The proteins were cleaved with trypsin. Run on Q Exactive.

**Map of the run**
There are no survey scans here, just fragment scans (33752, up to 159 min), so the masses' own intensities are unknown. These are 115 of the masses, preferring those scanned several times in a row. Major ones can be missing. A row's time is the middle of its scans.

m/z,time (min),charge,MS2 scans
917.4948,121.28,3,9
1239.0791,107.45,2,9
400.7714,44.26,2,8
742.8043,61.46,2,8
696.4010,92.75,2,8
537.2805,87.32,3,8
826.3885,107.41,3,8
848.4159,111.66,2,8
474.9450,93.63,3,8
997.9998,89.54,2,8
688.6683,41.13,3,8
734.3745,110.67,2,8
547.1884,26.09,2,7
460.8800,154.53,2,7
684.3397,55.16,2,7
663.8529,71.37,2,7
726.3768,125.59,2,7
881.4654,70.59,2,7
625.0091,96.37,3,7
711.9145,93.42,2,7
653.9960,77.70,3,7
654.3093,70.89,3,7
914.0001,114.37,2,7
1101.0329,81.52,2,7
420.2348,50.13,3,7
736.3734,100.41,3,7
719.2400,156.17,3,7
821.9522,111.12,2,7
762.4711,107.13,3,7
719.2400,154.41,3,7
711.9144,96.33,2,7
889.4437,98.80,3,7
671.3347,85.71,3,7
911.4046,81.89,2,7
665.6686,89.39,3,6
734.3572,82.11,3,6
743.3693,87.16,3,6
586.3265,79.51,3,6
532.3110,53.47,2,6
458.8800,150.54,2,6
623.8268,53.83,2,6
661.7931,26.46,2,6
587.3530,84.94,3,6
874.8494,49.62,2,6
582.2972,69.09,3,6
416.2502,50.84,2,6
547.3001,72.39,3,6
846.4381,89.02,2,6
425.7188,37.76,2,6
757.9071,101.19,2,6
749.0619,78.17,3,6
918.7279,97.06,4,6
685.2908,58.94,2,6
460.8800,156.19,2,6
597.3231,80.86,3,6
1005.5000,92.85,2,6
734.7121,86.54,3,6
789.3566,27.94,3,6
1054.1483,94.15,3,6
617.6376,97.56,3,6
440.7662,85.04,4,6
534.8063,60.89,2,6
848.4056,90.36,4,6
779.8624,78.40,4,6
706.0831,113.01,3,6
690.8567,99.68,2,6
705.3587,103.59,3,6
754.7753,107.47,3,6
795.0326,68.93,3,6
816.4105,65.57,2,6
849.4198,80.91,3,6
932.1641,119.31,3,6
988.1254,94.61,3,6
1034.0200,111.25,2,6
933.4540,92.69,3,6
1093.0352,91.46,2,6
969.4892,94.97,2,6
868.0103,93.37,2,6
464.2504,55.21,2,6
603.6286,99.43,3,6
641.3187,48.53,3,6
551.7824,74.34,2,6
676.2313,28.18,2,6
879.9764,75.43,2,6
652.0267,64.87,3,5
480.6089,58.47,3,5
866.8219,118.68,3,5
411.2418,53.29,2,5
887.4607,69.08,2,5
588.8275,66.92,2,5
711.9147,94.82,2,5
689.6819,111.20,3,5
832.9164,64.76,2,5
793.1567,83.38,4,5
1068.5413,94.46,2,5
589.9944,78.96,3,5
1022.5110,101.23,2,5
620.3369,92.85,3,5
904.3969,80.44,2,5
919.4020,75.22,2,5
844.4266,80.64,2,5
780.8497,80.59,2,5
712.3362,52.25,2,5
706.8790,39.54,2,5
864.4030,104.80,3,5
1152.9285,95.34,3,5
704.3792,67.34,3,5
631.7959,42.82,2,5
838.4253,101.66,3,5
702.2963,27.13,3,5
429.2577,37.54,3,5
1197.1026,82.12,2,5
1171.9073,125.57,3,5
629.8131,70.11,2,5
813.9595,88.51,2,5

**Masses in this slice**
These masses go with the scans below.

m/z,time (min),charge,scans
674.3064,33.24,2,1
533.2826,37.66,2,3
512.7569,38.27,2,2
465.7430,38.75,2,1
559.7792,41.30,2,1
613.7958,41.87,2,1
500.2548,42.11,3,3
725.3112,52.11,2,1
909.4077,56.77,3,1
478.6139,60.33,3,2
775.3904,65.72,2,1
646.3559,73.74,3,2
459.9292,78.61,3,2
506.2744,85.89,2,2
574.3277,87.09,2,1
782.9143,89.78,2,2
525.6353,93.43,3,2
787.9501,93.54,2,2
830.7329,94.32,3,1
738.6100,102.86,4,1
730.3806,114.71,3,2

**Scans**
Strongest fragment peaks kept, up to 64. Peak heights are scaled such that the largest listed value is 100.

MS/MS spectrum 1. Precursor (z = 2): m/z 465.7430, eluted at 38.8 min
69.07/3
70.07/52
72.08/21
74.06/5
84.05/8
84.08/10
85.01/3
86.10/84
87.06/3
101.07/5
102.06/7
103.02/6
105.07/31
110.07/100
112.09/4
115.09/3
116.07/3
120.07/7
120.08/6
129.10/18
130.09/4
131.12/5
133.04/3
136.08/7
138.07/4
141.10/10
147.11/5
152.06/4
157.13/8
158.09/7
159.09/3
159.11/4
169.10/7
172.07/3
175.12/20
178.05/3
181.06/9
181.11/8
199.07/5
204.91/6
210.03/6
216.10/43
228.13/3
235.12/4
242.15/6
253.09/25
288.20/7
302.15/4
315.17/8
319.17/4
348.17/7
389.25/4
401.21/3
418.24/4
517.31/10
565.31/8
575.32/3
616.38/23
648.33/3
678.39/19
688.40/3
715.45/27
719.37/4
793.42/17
Peptide call: HDLFVGSR, high, 99%
Fragment annotation: 110.07 immonium H | 86.10 immonium L/I | 253.09 b2 | 72.08 immonium V | 175.12 y1 | 678.39 y6 | 793.42 y7 | 565.31 y5 | 158.09 y1-NH3 | 348.17 b3-H2O | 120.08 immonium F | 112.09 immonium R-NH3 | 418.24 y4 | 302.15 y3-NH3 | 319.17 y3 | 401.21 y4-NH3

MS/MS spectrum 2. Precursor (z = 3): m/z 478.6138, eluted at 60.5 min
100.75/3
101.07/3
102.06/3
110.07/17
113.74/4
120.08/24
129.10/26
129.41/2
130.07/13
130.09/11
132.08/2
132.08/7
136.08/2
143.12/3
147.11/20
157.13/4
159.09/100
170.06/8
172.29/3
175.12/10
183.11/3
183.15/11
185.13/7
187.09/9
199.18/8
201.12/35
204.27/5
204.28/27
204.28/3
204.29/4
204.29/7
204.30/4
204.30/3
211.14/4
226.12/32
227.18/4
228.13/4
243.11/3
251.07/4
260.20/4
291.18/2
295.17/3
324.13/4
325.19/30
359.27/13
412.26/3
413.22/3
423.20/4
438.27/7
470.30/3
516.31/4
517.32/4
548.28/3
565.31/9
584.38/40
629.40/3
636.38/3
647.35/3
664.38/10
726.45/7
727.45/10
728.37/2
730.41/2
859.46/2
Peptide call: KLHADVWPQVLK, high, 99%
Fragment annotation: 159.09 immonium W | 584.38 y5 | 325.19 int(PQV) | 129.10 y1-H2O | 147.11 y1 | 110.07 immonium H | 359.27 y3 | 130.09 y1-NH3 | 664.38 b6 | 565.31 b5 | 438.27 int(PQVL) | 260.20 y2 | 324.13 int(HAD) | 423.20 int(HADV) | 101.07 immonium Q | 647.35 b6-NH3 | 548.28 b5-NH3 | 470.30 y4-NH3 | 636.38 a6

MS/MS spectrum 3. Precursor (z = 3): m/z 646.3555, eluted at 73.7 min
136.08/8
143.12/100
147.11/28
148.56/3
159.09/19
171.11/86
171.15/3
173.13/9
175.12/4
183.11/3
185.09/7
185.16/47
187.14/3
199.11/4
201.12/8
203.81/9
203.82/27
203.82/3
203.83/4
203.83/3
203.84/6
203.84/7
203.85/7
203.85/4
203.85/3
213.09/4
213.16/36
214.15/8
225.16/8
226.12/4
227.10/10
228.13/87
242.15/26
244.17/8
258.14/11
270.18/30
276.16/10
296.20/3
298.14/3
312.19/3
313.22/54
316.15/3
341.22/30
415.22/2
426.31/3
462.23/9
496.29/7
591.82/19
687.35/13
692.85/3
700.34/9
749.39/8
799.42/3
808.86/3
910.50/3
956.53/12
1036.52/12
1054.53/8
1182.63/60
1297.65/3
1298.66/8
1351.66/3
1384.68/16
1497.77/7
Peptide call: VAGIVLSDPELRPQWEK, high, 99%
Fragment annotation: 143.12 a2 | 228.13 b3 | 171.11 b2 | 1182.63 y9 | 313.22 a4 | 185.16 int(IV-CO) | 213.16 int(IV) | 341.22 b4 | 270.18 int(GIV) | 147.11 y1 | 242.15 int(AGI) | 591.82 y9++ | 159.09 immonium W | 1384.68 y11 | 687.35 y5 | 956.53 y7 | 258.14 y2-H2O | 276.16 y2 | 227.10 int(PE) | 173.13 int(LS-CO) | 462.23 y3 | 201.12 int(LS) | 749.39 y12++ | 496.29 int(PELR) | 1497.77 y12 | 185.09 int(DP-CO) | 213.09 int(DP) | 226.12 int(PQ) | 199.11 int(PE-CO) | 1297.65 y10 | 316.15 int(LSD) | 183.11 int(LS-H2O) | 692.85 y11++ | 298.14 int(LSD-H2O) | 415.22 int(VLSD)

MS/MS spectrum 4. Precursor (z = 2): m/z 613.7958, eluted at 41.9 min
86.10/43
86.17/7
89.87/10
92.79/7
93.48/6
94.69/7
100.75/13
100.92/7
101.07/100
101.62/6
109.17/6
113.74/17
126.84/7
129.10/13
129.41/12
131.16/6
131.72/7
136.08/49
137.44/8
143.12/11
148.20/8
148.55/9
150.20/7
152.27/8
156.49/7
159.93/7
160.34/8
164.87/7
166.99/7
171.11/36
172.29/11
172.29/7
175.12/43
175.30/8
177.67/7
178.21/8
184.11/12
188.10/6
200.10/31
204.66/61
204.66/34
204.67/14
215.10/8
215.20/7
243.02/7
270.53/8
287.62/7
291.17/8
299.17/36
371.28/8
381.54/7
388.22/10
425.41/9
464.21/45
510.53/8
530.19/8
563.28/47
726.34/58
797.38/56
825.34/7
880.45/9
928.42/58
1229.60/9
Peptide call: VAQMAYVSSDR, high, 99%
Fragment annotation: 101.07 immonium Q | 928.42 y8 | 726.34 y6 | 797.38 y7 | 136.08 immonium Y | 563.28 y5 | 464.21 y4 | 175.12 y1 | 299.17 b3 | 171.11 b2 | 143.12 a2

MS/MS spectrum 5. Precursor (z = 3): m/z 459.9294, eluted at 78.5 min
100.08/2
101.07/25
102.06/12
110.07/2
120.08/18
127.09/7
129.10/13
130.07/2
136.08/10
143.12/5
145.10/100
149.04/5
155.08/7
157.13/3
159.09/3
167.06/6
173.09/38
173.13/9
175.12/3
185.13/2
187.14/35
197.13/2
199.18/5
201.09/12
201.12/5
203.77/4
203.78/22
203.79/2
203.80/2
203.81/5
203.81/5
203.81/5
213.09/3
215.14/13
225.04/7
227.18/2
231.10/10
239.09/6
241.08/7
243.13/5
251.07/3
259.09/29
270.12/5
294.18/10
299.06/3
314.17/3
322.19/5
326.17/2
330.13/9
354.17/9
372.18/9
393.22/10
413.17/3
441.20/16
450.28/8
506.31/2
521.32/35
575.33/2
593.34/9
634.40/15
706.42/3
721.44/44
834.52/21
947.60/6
Peptide call: TAEELLSIAFRK, high, 99%
Fragment annotation: 145.10 a2 | 721.44 y6 | 173.09 b2 | 521.32 y4 | 259.09 int(EE) | 834.52 y7 | 120.08 immonium F | 634.40 y5 | 129.10 y1-H2O | 215.14 int(EL-CO) | 201.09 int(AE) | 102.06 immonium E | 231.10 int(EE-CO) | 372.18 int(EEL) | 173.13 int(LS-CO) | 330.13 int(AEE) | 354.17 int(EEL-H2O) | 450.28 y3 | 241.08 int(EE-H2O) | 155.08 b2-H2O | 947.60 y8 | 199.18 int(LL-CO) | 201.12 int(LS) | 243.13 int(EL) | 413.17 b4-H2O | 157.13 int(IA-CO) | 185.13 int(IA) | 227.18 int(LL)

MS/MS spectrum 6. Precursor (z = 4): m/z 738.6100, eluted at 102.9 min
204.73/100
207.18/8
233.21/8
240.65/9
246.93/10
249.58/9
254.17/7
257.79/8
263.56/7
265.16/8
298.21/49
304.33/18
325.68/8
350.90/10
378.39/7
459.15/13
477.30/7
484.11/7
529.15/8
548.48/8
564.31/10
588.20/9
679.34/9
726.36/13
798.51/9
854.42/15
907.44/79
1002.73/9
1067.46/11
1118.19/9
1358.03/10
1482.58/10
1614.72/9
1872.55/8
Peptide call: none found

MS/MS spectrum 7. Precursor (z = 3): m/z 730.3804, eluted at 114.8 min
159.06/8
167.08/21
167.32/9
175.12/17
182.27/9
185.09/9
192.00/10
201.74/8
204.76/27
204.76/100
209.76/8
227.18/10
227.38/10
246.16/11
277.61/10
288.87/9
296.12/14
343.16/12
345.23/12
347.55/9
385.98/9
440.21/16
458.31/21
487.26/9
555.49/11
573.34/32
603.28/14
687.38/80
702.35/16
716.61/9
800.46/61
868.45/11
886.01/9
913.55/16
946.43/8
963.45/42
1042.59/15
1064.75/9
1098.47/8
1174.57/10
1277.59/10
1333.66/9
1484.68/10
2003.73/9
Peptide call: YPDVQVFNPSEILNDLVAR, high, 99%
Fragment annotation: 687.38 y6 | 800.46 y7 | 963.45 b8 | 573.34 y5 | 167.08 int(PS-H2O) | 458.31 y4 | 175.12 y1 | 913.55 y8 | 702.35 b6 | 440.21 int(PDVQ) | 1042.59 y9 | 603.28 b5 | 343.16 int(DVQ) | 345.23 y3 | 246.16 y2 | 227.18 int(IL) | 185.09 int(PS) | 946.43 b8-NH3

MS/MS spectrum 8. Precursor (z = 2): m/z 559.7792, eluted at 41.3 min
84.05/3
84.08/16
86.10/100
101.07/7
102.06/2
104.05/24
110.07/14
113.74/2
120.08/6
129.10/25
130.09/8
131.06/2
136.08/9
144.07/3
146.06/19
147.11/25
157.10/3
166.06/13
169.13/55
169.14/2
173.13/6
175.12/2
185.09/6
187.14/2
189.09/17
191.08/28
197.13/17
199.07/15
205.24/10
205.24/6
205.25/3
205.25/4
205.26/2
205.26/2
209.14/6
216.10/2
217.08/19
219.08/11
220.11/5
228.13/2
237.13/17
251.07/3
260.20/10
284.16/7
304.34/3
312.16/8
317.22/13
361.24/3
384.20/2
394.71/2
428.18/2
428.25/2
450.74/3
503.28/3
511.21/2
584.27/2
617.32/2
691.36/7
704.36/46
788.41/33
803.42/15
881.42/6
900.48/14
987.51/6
Peptide call: MSPVSNADGLK, high, 99%
Fragment annotation: 86.10 immonium L/I | 169.13 int(PV-CO) | 704.36 y7 | 191.08 a2 | 147.11 y1 | 129.10 y1-H2O | 104.05 immonium M | 197.13 int(PV) | 84.08 immonium K-NH3 | 803.42 y8 | 900.48 y9 | 317.22 y3 | 219.08 b2 | 260.20 y2 | 130.09 y1-NH3 | 284.16 int(SPV) | 987.51 y10 | 185.09 int(SP) | 157.10 int(SP-CO) | 450.74 y9++ | 503.28 y5 | 584.27 int(PVSNAD) | 617.32 y6

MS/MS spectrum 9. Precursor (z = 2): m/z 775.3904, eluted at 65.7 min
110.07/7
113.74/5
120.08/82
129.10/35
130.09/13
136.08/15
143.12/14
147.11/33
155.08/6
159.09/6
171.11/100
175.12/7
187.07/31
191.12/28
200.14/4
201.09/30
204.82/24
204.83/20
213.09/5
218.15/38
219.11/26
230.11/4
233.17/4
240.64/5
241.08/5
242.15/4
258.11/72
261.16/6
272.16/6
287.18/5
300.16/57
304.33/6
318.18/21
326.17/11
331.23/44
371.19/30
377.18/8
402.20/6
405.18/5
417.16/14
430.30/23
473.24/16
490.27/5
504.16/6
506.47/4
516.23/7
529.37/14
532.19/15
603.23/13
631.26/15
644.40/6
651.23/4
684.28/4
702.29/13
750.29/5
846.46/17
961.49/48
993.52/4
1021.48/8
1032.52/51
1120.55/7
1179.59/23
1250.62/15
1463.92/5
Peptide call: LGEAFAN(+0.98)SDDVVIAK, high, 99%
Fragment annotation: 171.11 b2 | 120.08 immonium F | 258.11 int(GEA) | 300.16 b3 | 1032.52 y10 | 961.49 y9 | 331.23 y3 | 218.15 y2 | 129.10 y1-H2O | 147.11 y1 | 187.07 int(GE) | 201.09 int(EA) | 371.19 b4 | 191.12 int(AF-CO) | 219.11 int(AF) | 430.30 y4 | 1179.59 y11 | 846.46 y8 | 1250.62 y12 | 417.16 int(SDDV) | 143.12 a2 | 529.37 y5 | 130.09 y1-NH3 | 644.40 y6 | 272.16 a3 | 405.18 int(GEAF) | 200.14 y2-H2O

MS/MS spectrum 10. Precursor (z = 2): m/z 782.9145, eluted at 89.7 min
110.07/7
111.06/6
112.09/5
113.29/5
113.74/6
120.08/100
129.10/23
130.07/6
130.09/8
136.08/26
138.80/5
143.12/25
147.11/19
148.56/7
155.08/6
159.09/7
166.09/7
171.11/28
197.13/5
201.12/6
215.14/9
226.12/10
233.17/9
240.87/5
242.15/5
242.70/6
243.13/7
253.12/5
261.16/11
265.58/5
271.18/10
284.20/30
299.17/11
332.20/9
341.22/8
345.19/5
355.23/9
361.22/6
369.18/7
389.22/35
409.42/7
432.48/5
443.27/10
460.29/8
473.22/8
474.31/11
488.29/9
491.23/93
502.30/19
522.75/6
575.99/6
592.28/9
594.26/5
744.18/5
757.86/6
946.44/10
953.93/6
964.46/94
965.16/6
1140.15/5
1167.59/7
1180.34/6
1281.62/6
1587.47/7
Peptide call: GILFAVPGAFTPGCSK, fairly high, 90%
Fragment annotation: 120.08 immonium F | 964.46 y10 | 491.23 y5 | 284.20 b3 | 171.11 b2 | 143.12 a2 | 129.10 y1-H2O | 502.30 b5 | 147.11 y1 | 474.31 a5 | 261.16 int(LF) | 946.44 y10-H2O | 226.12 int(PGA) | 332.20 int(LFA) | 233.17 int(LF-CO) | 592.28 y6 | 130.09 y1-NH3 | 473.22 y5-H2O | 155.08 int(PG) | 1281.62 y13 | 197.13 int(VP)

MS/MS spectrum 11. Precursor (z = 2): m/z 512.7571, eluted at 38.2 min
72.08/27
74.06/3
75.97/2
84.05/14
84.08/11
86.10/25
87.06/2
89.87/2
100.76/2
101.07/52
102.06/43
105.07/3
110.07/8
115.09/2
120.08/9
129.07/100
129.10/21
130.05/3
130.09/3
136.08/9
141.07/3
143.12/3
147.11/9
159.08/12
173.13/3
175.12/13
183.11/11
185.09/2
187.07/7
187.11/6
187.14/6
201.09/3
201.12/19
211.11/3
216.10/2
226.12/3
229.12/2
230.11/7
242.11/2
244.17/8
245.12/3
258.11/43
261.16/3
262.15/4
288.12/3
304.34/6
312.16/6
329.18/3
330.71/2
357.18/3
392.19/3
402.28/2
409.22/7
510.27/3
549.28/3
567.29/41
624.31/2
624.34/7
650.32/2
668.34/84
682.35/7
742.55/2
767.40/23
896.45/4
Peptide call: GAEVTGTFSR, high, 99%
Fragment annotation: 129.07 b2 | 668.34 y6 | 101.07 a2 | 258.11 b3 | 102.06 immonium E | 567.29 y5 | 72.08 immonium V | 767.40 y7 | 201.12 int(VT) | 84.05 immonium E-H2O | 175.12 y1 | 159.08 int(TG) | 183.11 int(VT-H2O) | 120.08 immonium F | 230.11 a3 | 409.22 y3 | 262.15 y2 | 896.45 y8 | 74.06 immonium T | 141.07 int(TG-H2O) | 329.18 a4 | 510.27 y4 | 245.12 y2-NH3 | 549.28 y5-H2O | 357.18 b4 | 201.09 int(AE) | 173.13 int(VT-CO) | 211.11 int(EV-H2O) | 392.19 y3-NH3 | 650.32 y6-H2O | 229.12 int(EV)

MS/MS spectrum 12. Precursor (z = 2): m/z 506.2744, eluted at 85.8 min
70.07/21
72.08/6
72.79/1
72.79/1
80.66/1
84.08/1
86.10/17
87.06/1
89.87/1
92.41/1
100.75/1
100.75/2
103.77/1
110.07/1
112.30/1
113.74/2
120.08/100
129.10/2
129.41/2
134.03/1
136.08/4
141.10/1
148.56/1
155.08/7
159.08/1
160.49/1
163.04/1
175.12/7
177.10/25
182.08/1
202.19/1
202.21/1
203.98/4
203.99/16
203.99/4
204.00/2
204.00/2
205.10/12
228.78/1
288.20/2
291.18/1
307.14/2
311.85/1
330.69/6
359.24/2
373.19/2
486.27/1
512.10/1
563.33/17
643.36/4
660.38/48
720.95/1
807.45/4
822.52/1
Peptide call: GFFPGFAIR, high, 99%
Fragment annotation: 120.08 immonium F | 660.38 y6 | 177.10 a2 | 70.07 immonium P | 563.33 y5 | 86.10 immonium L/I | 205.10 b2 | 175.12 y1 | 155.08 int(PG) | 330.69 y6++ | 807.45 y7 | 643.36 y6-NH3 | 373.19 int(PGFA) | 288.20 y2 | 359.24 y3 | 486.27 int(PGFAI)

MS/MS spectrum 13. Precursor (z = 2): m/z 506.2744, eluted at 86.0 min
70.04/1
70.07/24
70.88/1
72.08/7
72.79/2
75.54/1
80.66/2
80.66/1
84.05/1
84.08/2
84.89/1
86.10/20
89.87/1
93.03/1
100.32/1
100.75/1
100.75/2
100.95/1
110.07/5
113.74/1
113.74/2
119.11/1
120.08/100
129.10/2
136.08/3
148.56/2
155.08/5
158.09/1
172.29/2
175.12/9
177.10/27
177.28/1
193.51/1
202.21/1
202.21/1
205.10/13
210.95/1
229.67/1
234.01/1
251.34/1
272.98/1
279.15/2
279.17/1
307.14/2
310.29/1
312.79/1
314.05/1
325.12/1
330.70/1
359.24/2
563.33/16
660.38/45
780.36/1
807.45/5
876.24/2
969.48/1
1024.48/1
Same precursor as scan 12 and at about the same time. The peaks in common include scan 12's b2, y1, y3, y5, y6, y6++ and y7.
Peptide call: GFFPGFAIR, fairly high, 95%
Fragment annotation: 120.08 immonium F | 660.38 y6 | 177.10 a2 | 70.07 immonium P | 86.10 immonium L/I | 563.33 y5 | 205.10 b2 | 175.12 y1 | 155.08 int(PG) | 807.45 y7 | 359.24 y3 | 330.70 y6++ | 158.09 y1-NH3

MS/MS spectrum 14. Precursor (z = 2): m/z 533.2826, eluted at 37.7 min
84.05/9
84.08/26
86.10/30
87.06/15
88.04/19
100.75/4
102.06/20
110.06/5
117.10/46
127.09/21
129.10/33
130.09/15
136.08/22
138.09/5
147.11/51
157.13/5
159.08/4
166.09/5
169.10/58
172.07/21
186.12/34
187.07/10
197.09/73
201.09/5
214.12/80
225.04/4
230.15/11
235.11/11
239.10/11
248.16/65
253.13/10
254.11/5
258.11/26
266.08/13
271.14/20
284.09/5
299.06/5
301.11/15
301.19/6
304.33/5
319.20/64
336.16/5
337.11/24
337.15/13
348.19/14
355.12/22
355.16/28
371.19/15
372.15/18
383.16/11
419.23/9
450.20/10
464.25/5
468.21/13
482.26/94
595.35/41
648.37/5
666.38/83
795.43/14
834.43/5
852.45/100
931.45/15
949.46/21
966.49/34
Peptide call: VNGEAIYATK, high, 99%
Fragment annotation: 852.45 y8 | 482.26 y4 | 666.38 y6 | 214.12 b2 | 197.09 b2-NH3 | 248.16 y2 | 319.20 y3 | 147.11 y1 | 595.35 y5 | 966.49 y9 | 186.12 a2 | 129.10 y1-H2O | 86.10 immonium L/I | 84.08 immonium K-NH3 | 258.11 int(GEA) | 136.08 immonium Y | 949.46 y9-NH3 | 172.07 int(NG) | 271.14 b3 | 102.06 immonium E | 372.15 int(NGEA) | 130.09 y1-NH3 | 301.11 int(NGE) | 371.19 int(GEAI) | 87.06 immonium N | 795.43 y7 | 348.19 int(AIY) | 235.11 int(YA) | 383.16 b4-NH3 | 230.15 y2-H2O | 253.13 b3-H2O | 187.07 int(GE) | 84.05 immonium E-H2O | 419.23 int(AIYA) | 301.19 y3-H2O | 834.43 y8-H2O | 336.16 int(YAT) | 254.11 b3-NH3 | 464.25 y4-H2O | 648.37 y6-H2O | 201.09 int(EA) | 159.08 int(GE-CO)

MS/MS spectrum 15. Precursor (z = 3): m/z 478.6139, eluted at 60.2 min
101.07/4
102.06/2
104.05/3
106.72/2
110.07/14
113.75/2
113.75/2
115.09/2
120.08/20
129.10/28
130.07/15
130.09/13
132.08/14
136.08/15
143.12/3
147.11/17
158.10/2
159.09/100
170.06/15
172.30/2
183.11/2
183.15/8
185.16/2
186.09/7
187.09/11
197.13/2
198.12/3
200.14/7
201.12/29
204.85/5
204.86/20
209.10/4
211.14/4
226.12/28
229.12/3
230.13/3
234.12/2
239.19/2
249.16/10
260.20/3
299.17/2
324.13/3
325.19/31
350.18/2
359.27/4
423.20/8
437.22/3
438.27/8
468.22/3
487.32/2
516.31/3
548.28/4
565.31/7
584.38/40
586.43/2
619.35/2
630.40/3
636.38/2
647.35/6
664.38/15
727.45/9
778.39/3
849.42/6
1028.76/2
Same precursor as scan 2 and at about the same time. The peaks in common include that scan's b5, b6, y1, y2, y3 and y5.
Peptide call: KLHADVWPQVLK, high, 99%
Fragment annotation: 159.09 immonium W | 584.38 y5 | 325.19 int(PQV) | 129.10 y1-H2O | 147.11 y1 | 664.38 b6 | 110.07 immonium H | 130.09 y1-NH3 | 438.27 int(PQVL) | 423.20 int(HADV) | 565.31 b5 | 647.35 b6-NH3 | 359.27 y3 | 101.07 immonium Q | 548.28 b5-NH3 | 324.13 int(HAD) | 260.20 y2 | 437.22 int(LHAD) | 636.38 a6 | 487.32 y4

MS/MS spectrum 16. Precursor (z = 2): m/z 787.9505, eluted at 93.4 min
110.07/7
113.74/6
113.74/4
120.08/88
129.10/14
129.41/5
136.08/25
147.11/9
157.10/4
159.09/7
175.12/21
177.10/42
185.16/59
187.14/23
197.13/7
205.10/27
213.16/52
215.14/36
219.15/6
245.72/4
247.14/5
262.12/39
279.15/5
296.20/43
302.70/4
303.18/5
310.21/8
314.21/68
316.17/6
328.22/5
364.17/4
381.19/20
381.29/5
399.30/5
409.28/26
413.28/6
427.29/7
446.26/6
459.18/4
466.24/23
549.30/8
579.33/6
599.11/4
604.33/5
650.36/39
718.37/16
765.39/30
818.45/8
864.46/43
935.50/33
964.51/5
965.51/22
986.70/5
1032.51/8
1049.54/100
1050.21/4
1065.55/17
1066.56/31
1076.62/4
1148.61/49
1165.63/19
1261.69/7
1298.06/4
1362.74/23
Peptide call: VITLVNAVDAIYQR, high, 99%
Fragment annotation: 1049.54 y9 | 314.21 b3 | 185.16 a2 | 213.16 b2 | 1148.61 y10 | 864.46 y7 | 296.20 b3-H2O | 650.36 y5 | 215.14 int(IT) | 935.50 y8 | 765.39 y6 | 409.28 b4-H2O | 136.08 immonium Y | 1362.74 y12 | 466.24 y3 | 187.14 int(IT-CO) | 175.12 y1 | 1032.51 y9-NH3 | 310.21 int(ITL-H2O) | 427.29 b4 | 1261.69 y11 | 197.13 int(IT-H2O) | 579.33 y4 | 399.30 a4 | 303.18 y2 | 328.22 int(ITL)

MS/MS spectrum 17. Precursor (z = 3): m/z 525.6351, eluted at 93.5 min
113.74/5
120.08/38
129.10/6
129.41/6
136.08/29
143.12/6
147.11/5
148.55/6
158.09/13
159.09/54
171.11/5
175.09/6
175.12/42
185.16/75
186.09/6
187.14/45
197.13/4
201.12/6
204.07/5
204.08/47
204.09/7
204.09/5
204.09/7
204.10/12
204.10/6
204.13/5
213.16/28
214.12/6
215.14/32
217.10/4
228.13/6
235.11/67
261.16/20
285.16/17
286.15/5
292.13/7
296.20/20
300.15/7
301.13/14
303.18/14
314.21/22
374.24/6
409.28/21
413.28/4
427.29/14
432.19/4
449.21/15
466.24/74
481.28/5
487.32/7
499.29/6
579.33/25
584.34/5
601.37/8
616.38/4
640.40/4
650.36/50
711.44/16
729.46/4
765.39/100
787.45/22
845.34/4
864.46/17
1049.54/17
Same neutral mass as scan 16, in a different charge state and at about the same time. Shared peaks include that scan's y1, y2, y3, y4, y5, y6, y7 and y9.
Peptide call: VITLVNAVDAIYQR, high, 99%
Fragment annotation: 765.39 y6 | 185.16 a2 | 466.24 y3 | 650.36 y5 | 187.14 int(IT-CO) | 175.12 y1 | 215.14 int(IT) | 136.08 immonium Y | 213.16 b2 | 579.33 y4 | 314.21 b3 | 409.28 b4-H2O | 296.20 b3-H2O | 864.46 y7 | 285.16 int(VNA) | 1049.54 y9 | 711.44 b7 | 449.21 y3-NH3 | 427.29 b4 | 303.18 y2 | 158.09 y1-NH3 | 300.15 int(DAI) | 292.13 int(YQ) | 186.09 int(NA) | 214.12 int(VN) | 143.12 int(AV-CO) | 286.15 y2-NH3 | 171.11 int(AV) | 640.40 b6 | 197.13 int(IT-H2O)

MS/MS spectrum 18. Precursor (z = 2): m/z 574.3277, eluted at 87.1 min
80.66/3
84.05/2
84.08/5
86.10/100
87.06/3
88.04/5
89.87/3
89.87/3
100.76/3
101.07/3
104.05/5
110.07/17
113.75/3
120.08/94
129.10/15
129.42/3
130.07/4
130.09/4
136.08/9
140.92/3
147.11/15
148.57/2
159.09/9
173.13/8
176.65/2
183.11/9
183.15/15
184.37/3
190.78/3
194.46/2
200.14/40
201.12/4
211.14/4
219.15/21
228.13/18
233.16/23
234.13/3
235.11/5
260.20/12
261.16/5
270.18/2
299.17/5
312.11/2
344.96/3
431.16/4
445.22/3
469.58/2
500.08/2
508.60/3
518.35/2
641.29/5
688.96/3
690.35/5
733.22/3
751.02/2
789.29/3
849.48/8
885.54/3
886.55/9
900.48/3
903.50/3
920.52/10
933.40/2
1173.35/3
Peptide call: NLAGAFSNLLK, very low, 35%
Fragment annotation: 86.10 immonium L/I | 120.08 immonium F | 200.14 a2 | 228.13 b2 | 129.10 y1-H2O | 147.11 y1 | 260.20 y2 | 920.52 y9 | 849.48 y8 | 84.08 immonium K-NH3 | 299.17 b3 | 235.11 int(FS) | 130.09 y1-NH3 | 903.50 y9-NH3 | 87.06 a1

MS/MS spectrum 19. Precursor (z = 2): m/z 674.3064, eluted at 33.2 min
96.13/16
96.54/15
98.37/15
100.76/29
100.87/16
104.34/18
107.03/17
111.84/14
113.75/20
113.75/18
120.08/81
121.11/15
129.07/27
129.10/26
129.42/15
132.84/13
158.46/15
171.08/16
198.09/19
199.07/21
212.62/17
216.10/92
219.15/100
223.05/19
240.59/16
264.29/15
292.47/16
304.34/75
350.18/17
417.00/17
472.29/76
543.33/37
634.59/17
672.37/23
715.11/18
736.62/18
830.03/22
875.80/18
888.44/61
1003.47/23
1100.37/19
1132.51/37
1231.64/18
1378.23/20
Peptide call: GASETDDEPLWK, medium, 80%
Fragment annotation: 216.10 b3 | 1132.51 y9 | 543.33 y4 | 129.07 b2 | 129.10 y1-H2O | 1003.47 y8 | 672.37 y5 | 198.09 b3-H2O

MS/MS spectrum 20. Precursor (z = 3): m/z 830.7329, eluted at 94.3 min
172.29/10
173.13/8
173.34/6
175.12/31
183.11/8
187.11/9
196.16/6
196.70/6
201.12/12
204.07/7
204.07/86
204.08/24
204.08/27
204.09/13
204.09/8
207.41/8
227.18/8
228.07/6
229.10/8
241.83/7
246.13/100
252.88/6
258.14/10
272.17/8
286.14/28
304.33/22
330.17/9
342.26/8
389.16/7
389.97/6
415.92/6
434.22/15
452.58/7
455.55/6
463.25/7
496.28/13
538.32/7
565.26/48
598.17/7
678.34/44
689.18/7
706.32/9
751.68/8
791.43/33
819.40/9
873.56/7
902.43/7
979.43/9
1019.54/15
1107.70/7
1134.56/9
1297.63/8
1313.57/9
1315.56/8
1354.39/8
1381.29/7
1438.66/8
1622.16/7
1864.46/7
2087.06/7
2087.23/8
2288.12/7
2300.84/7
Peptide call: C(+57.02)IPIHNEDLTYDDLLLMMQR, fairly high, 90%
Fragment annotation: 246.13 a2 | 565.26 y4 | 678.34 y5 | 791.43 y6 | 175.12 y1 | 1019.54 y8 | 434.22 y3 | 330.17 int(DLT) | 706.32 int(PIHNED) | 1134.56 y9 | 979.43 b8 | 1297.63 y10

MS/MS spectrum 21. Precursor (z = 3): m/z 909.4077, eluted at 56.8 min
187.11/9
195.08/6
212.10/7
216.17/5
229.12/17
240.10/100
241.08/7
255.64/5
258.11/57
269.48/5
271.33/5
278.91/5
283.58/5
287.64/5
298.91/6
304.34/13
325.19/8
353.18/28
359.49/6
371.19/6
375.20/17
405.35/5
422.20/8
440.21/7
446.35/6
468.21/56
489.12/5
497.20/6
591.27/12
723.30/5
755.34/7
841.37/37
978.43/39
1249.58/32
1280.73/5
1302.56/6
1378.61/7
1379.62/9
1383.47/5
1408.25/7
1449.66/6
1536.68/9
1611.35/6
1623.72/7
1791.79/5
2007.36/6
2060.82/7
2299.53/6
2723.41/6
Peptide call: EQLDVSGGTSESSAEGTIHSYSEAER, fairly high, 90%
Fragment annotation: 240.10 b2-H2O | 258.11 b2 | 468.21 b4-H2O | 978.43 y8 | 841.37 y7 | 1249.58 y11 | 353.18 b3-H2O | 375.20 y3 | 229.12 int(LD) | 591.27 y5 | 1379.62 y12 13C | 187.11 int(VS) | 1536.68 y14 | 1378.61 y12 | 241.08 b2-NH3 | 1623.72 y15 | 1449.66 y13 | 371.19 b3

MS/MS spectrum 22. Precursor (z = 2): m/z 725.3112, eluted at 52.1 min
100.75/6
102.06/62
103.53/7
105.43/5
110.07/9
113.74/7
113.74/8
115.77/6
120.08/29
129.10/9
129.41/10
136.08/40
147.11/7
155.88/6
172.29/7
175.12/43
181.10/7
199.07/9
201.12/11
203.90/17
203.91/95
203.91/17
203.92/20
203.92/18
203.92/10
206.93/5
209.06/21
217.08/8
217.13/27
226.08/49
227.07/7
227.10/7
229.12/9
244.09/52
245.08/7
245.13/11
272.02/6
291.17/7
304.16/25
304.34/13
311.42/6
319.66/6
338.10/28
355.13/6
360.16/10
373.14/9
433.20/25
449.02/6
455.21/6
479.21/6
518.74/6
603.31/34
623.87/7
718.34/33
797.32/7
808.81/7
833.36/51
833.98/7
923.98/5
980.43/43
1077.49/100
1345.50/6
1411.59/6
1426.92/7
Peptide call: ENEPFDDAVEER, high, 99%
Fragment annotation: 1077.49 y9 | 102.06 a1 | 244.09 b2 | 833.36 y7 | 226.08 b2-H2O | 175.12 y1 | 980.43 y8 | 603.31 y5 | 718.34 y6 | 120.08 immonium F | 217.13 int(PF-CO) | 433.20 y3 | 304.16 y2 | 245.13 int(PF) | 201.12 int(VE-CO) | 360.16 int(PFD) | 229.12 int(VE) | 373.14 b3 | 227.07 b2-NH3 | 227.10 int(EP) | 355.13 b3-H2O

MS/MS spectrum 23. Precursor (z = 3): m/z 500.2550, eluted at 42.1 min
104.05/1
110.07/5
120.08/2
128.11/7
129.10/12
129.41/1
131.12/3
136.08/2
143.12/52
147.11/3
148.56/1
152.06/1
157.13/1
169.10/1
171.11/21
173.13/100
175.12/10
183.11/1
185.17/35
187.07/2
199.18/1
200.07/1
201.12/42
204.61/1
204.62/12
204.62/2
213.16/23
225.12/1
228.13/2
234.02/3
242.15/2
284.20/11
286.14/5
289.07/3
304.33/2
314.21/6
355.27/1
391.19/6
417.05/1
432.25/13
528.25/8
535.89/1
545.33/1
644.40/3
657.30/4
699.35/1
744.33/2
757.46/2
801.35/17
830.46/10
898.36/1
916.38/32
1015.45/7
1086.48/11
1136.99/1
Peptide call: TVLVAVDGSEHSER, high, 99%
Fragment annotation: 173.13 a2 | 143.12 int(VA-CO) | 201.12 b2 | 185.17 int(VL-CO) | 916.38 y8 | 213.16 int(VL) | 171.11 int(VA) | 801.35 y7 | 284.20 int(LVA) | 1086.48 y10 | 175.12 y1 | 528.25 y4 | 1015.45 y9 | 314.21 b3 | 391.19 y3 | 286.14 int(AVD) | 110.07 immonium H | 657.30 y5 | 744.33 y6 | 898.36 y8-H2O | 183.11 b2-H2O | 699.35 y13++

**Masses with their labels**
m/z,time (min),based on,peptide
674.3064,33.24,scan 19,GASETDDEPLWK (uncertain)
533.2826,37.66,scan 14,VNGEAIYATK
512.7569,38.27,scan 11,GAEVTGTFSR
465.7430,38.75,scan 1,HDLFVGSR
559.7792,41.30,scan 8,MSPVSNADGLK
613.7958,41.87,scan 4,VAQMAYVSSDR
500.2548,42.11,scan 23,TVLVAVDGSEHSER
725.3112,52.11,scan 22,ENEPFDDAVEER
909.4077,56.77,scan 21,EQLDVSGGTSESSAEGTIHSYSEAER
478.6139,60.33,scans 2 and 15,KLHADVWPQVLK
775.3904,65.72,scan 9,LGEAFAN(+0.98)SDDVVIAK
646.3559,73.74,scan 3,VAGIVLSDPELRPQWEK
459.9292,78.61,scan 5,TAEELLSIAFRK
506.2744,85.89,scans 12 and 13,GFFPGFAIR
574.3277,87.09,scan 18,NLAGAFSNLLK (only a guess)
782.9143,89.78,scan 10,GILFAVPGAFTPGCSK
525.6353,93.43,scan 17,VITLVNAVDAIYQR
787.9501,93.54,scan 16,VITLVNAVDAIYQR
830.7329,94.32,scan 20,C(+57.02)IPIHNEDLTYDDLLLMMQR
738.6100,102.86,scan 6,unassigned
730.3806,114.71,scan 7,YPDVQVFNPSEILNDLVAR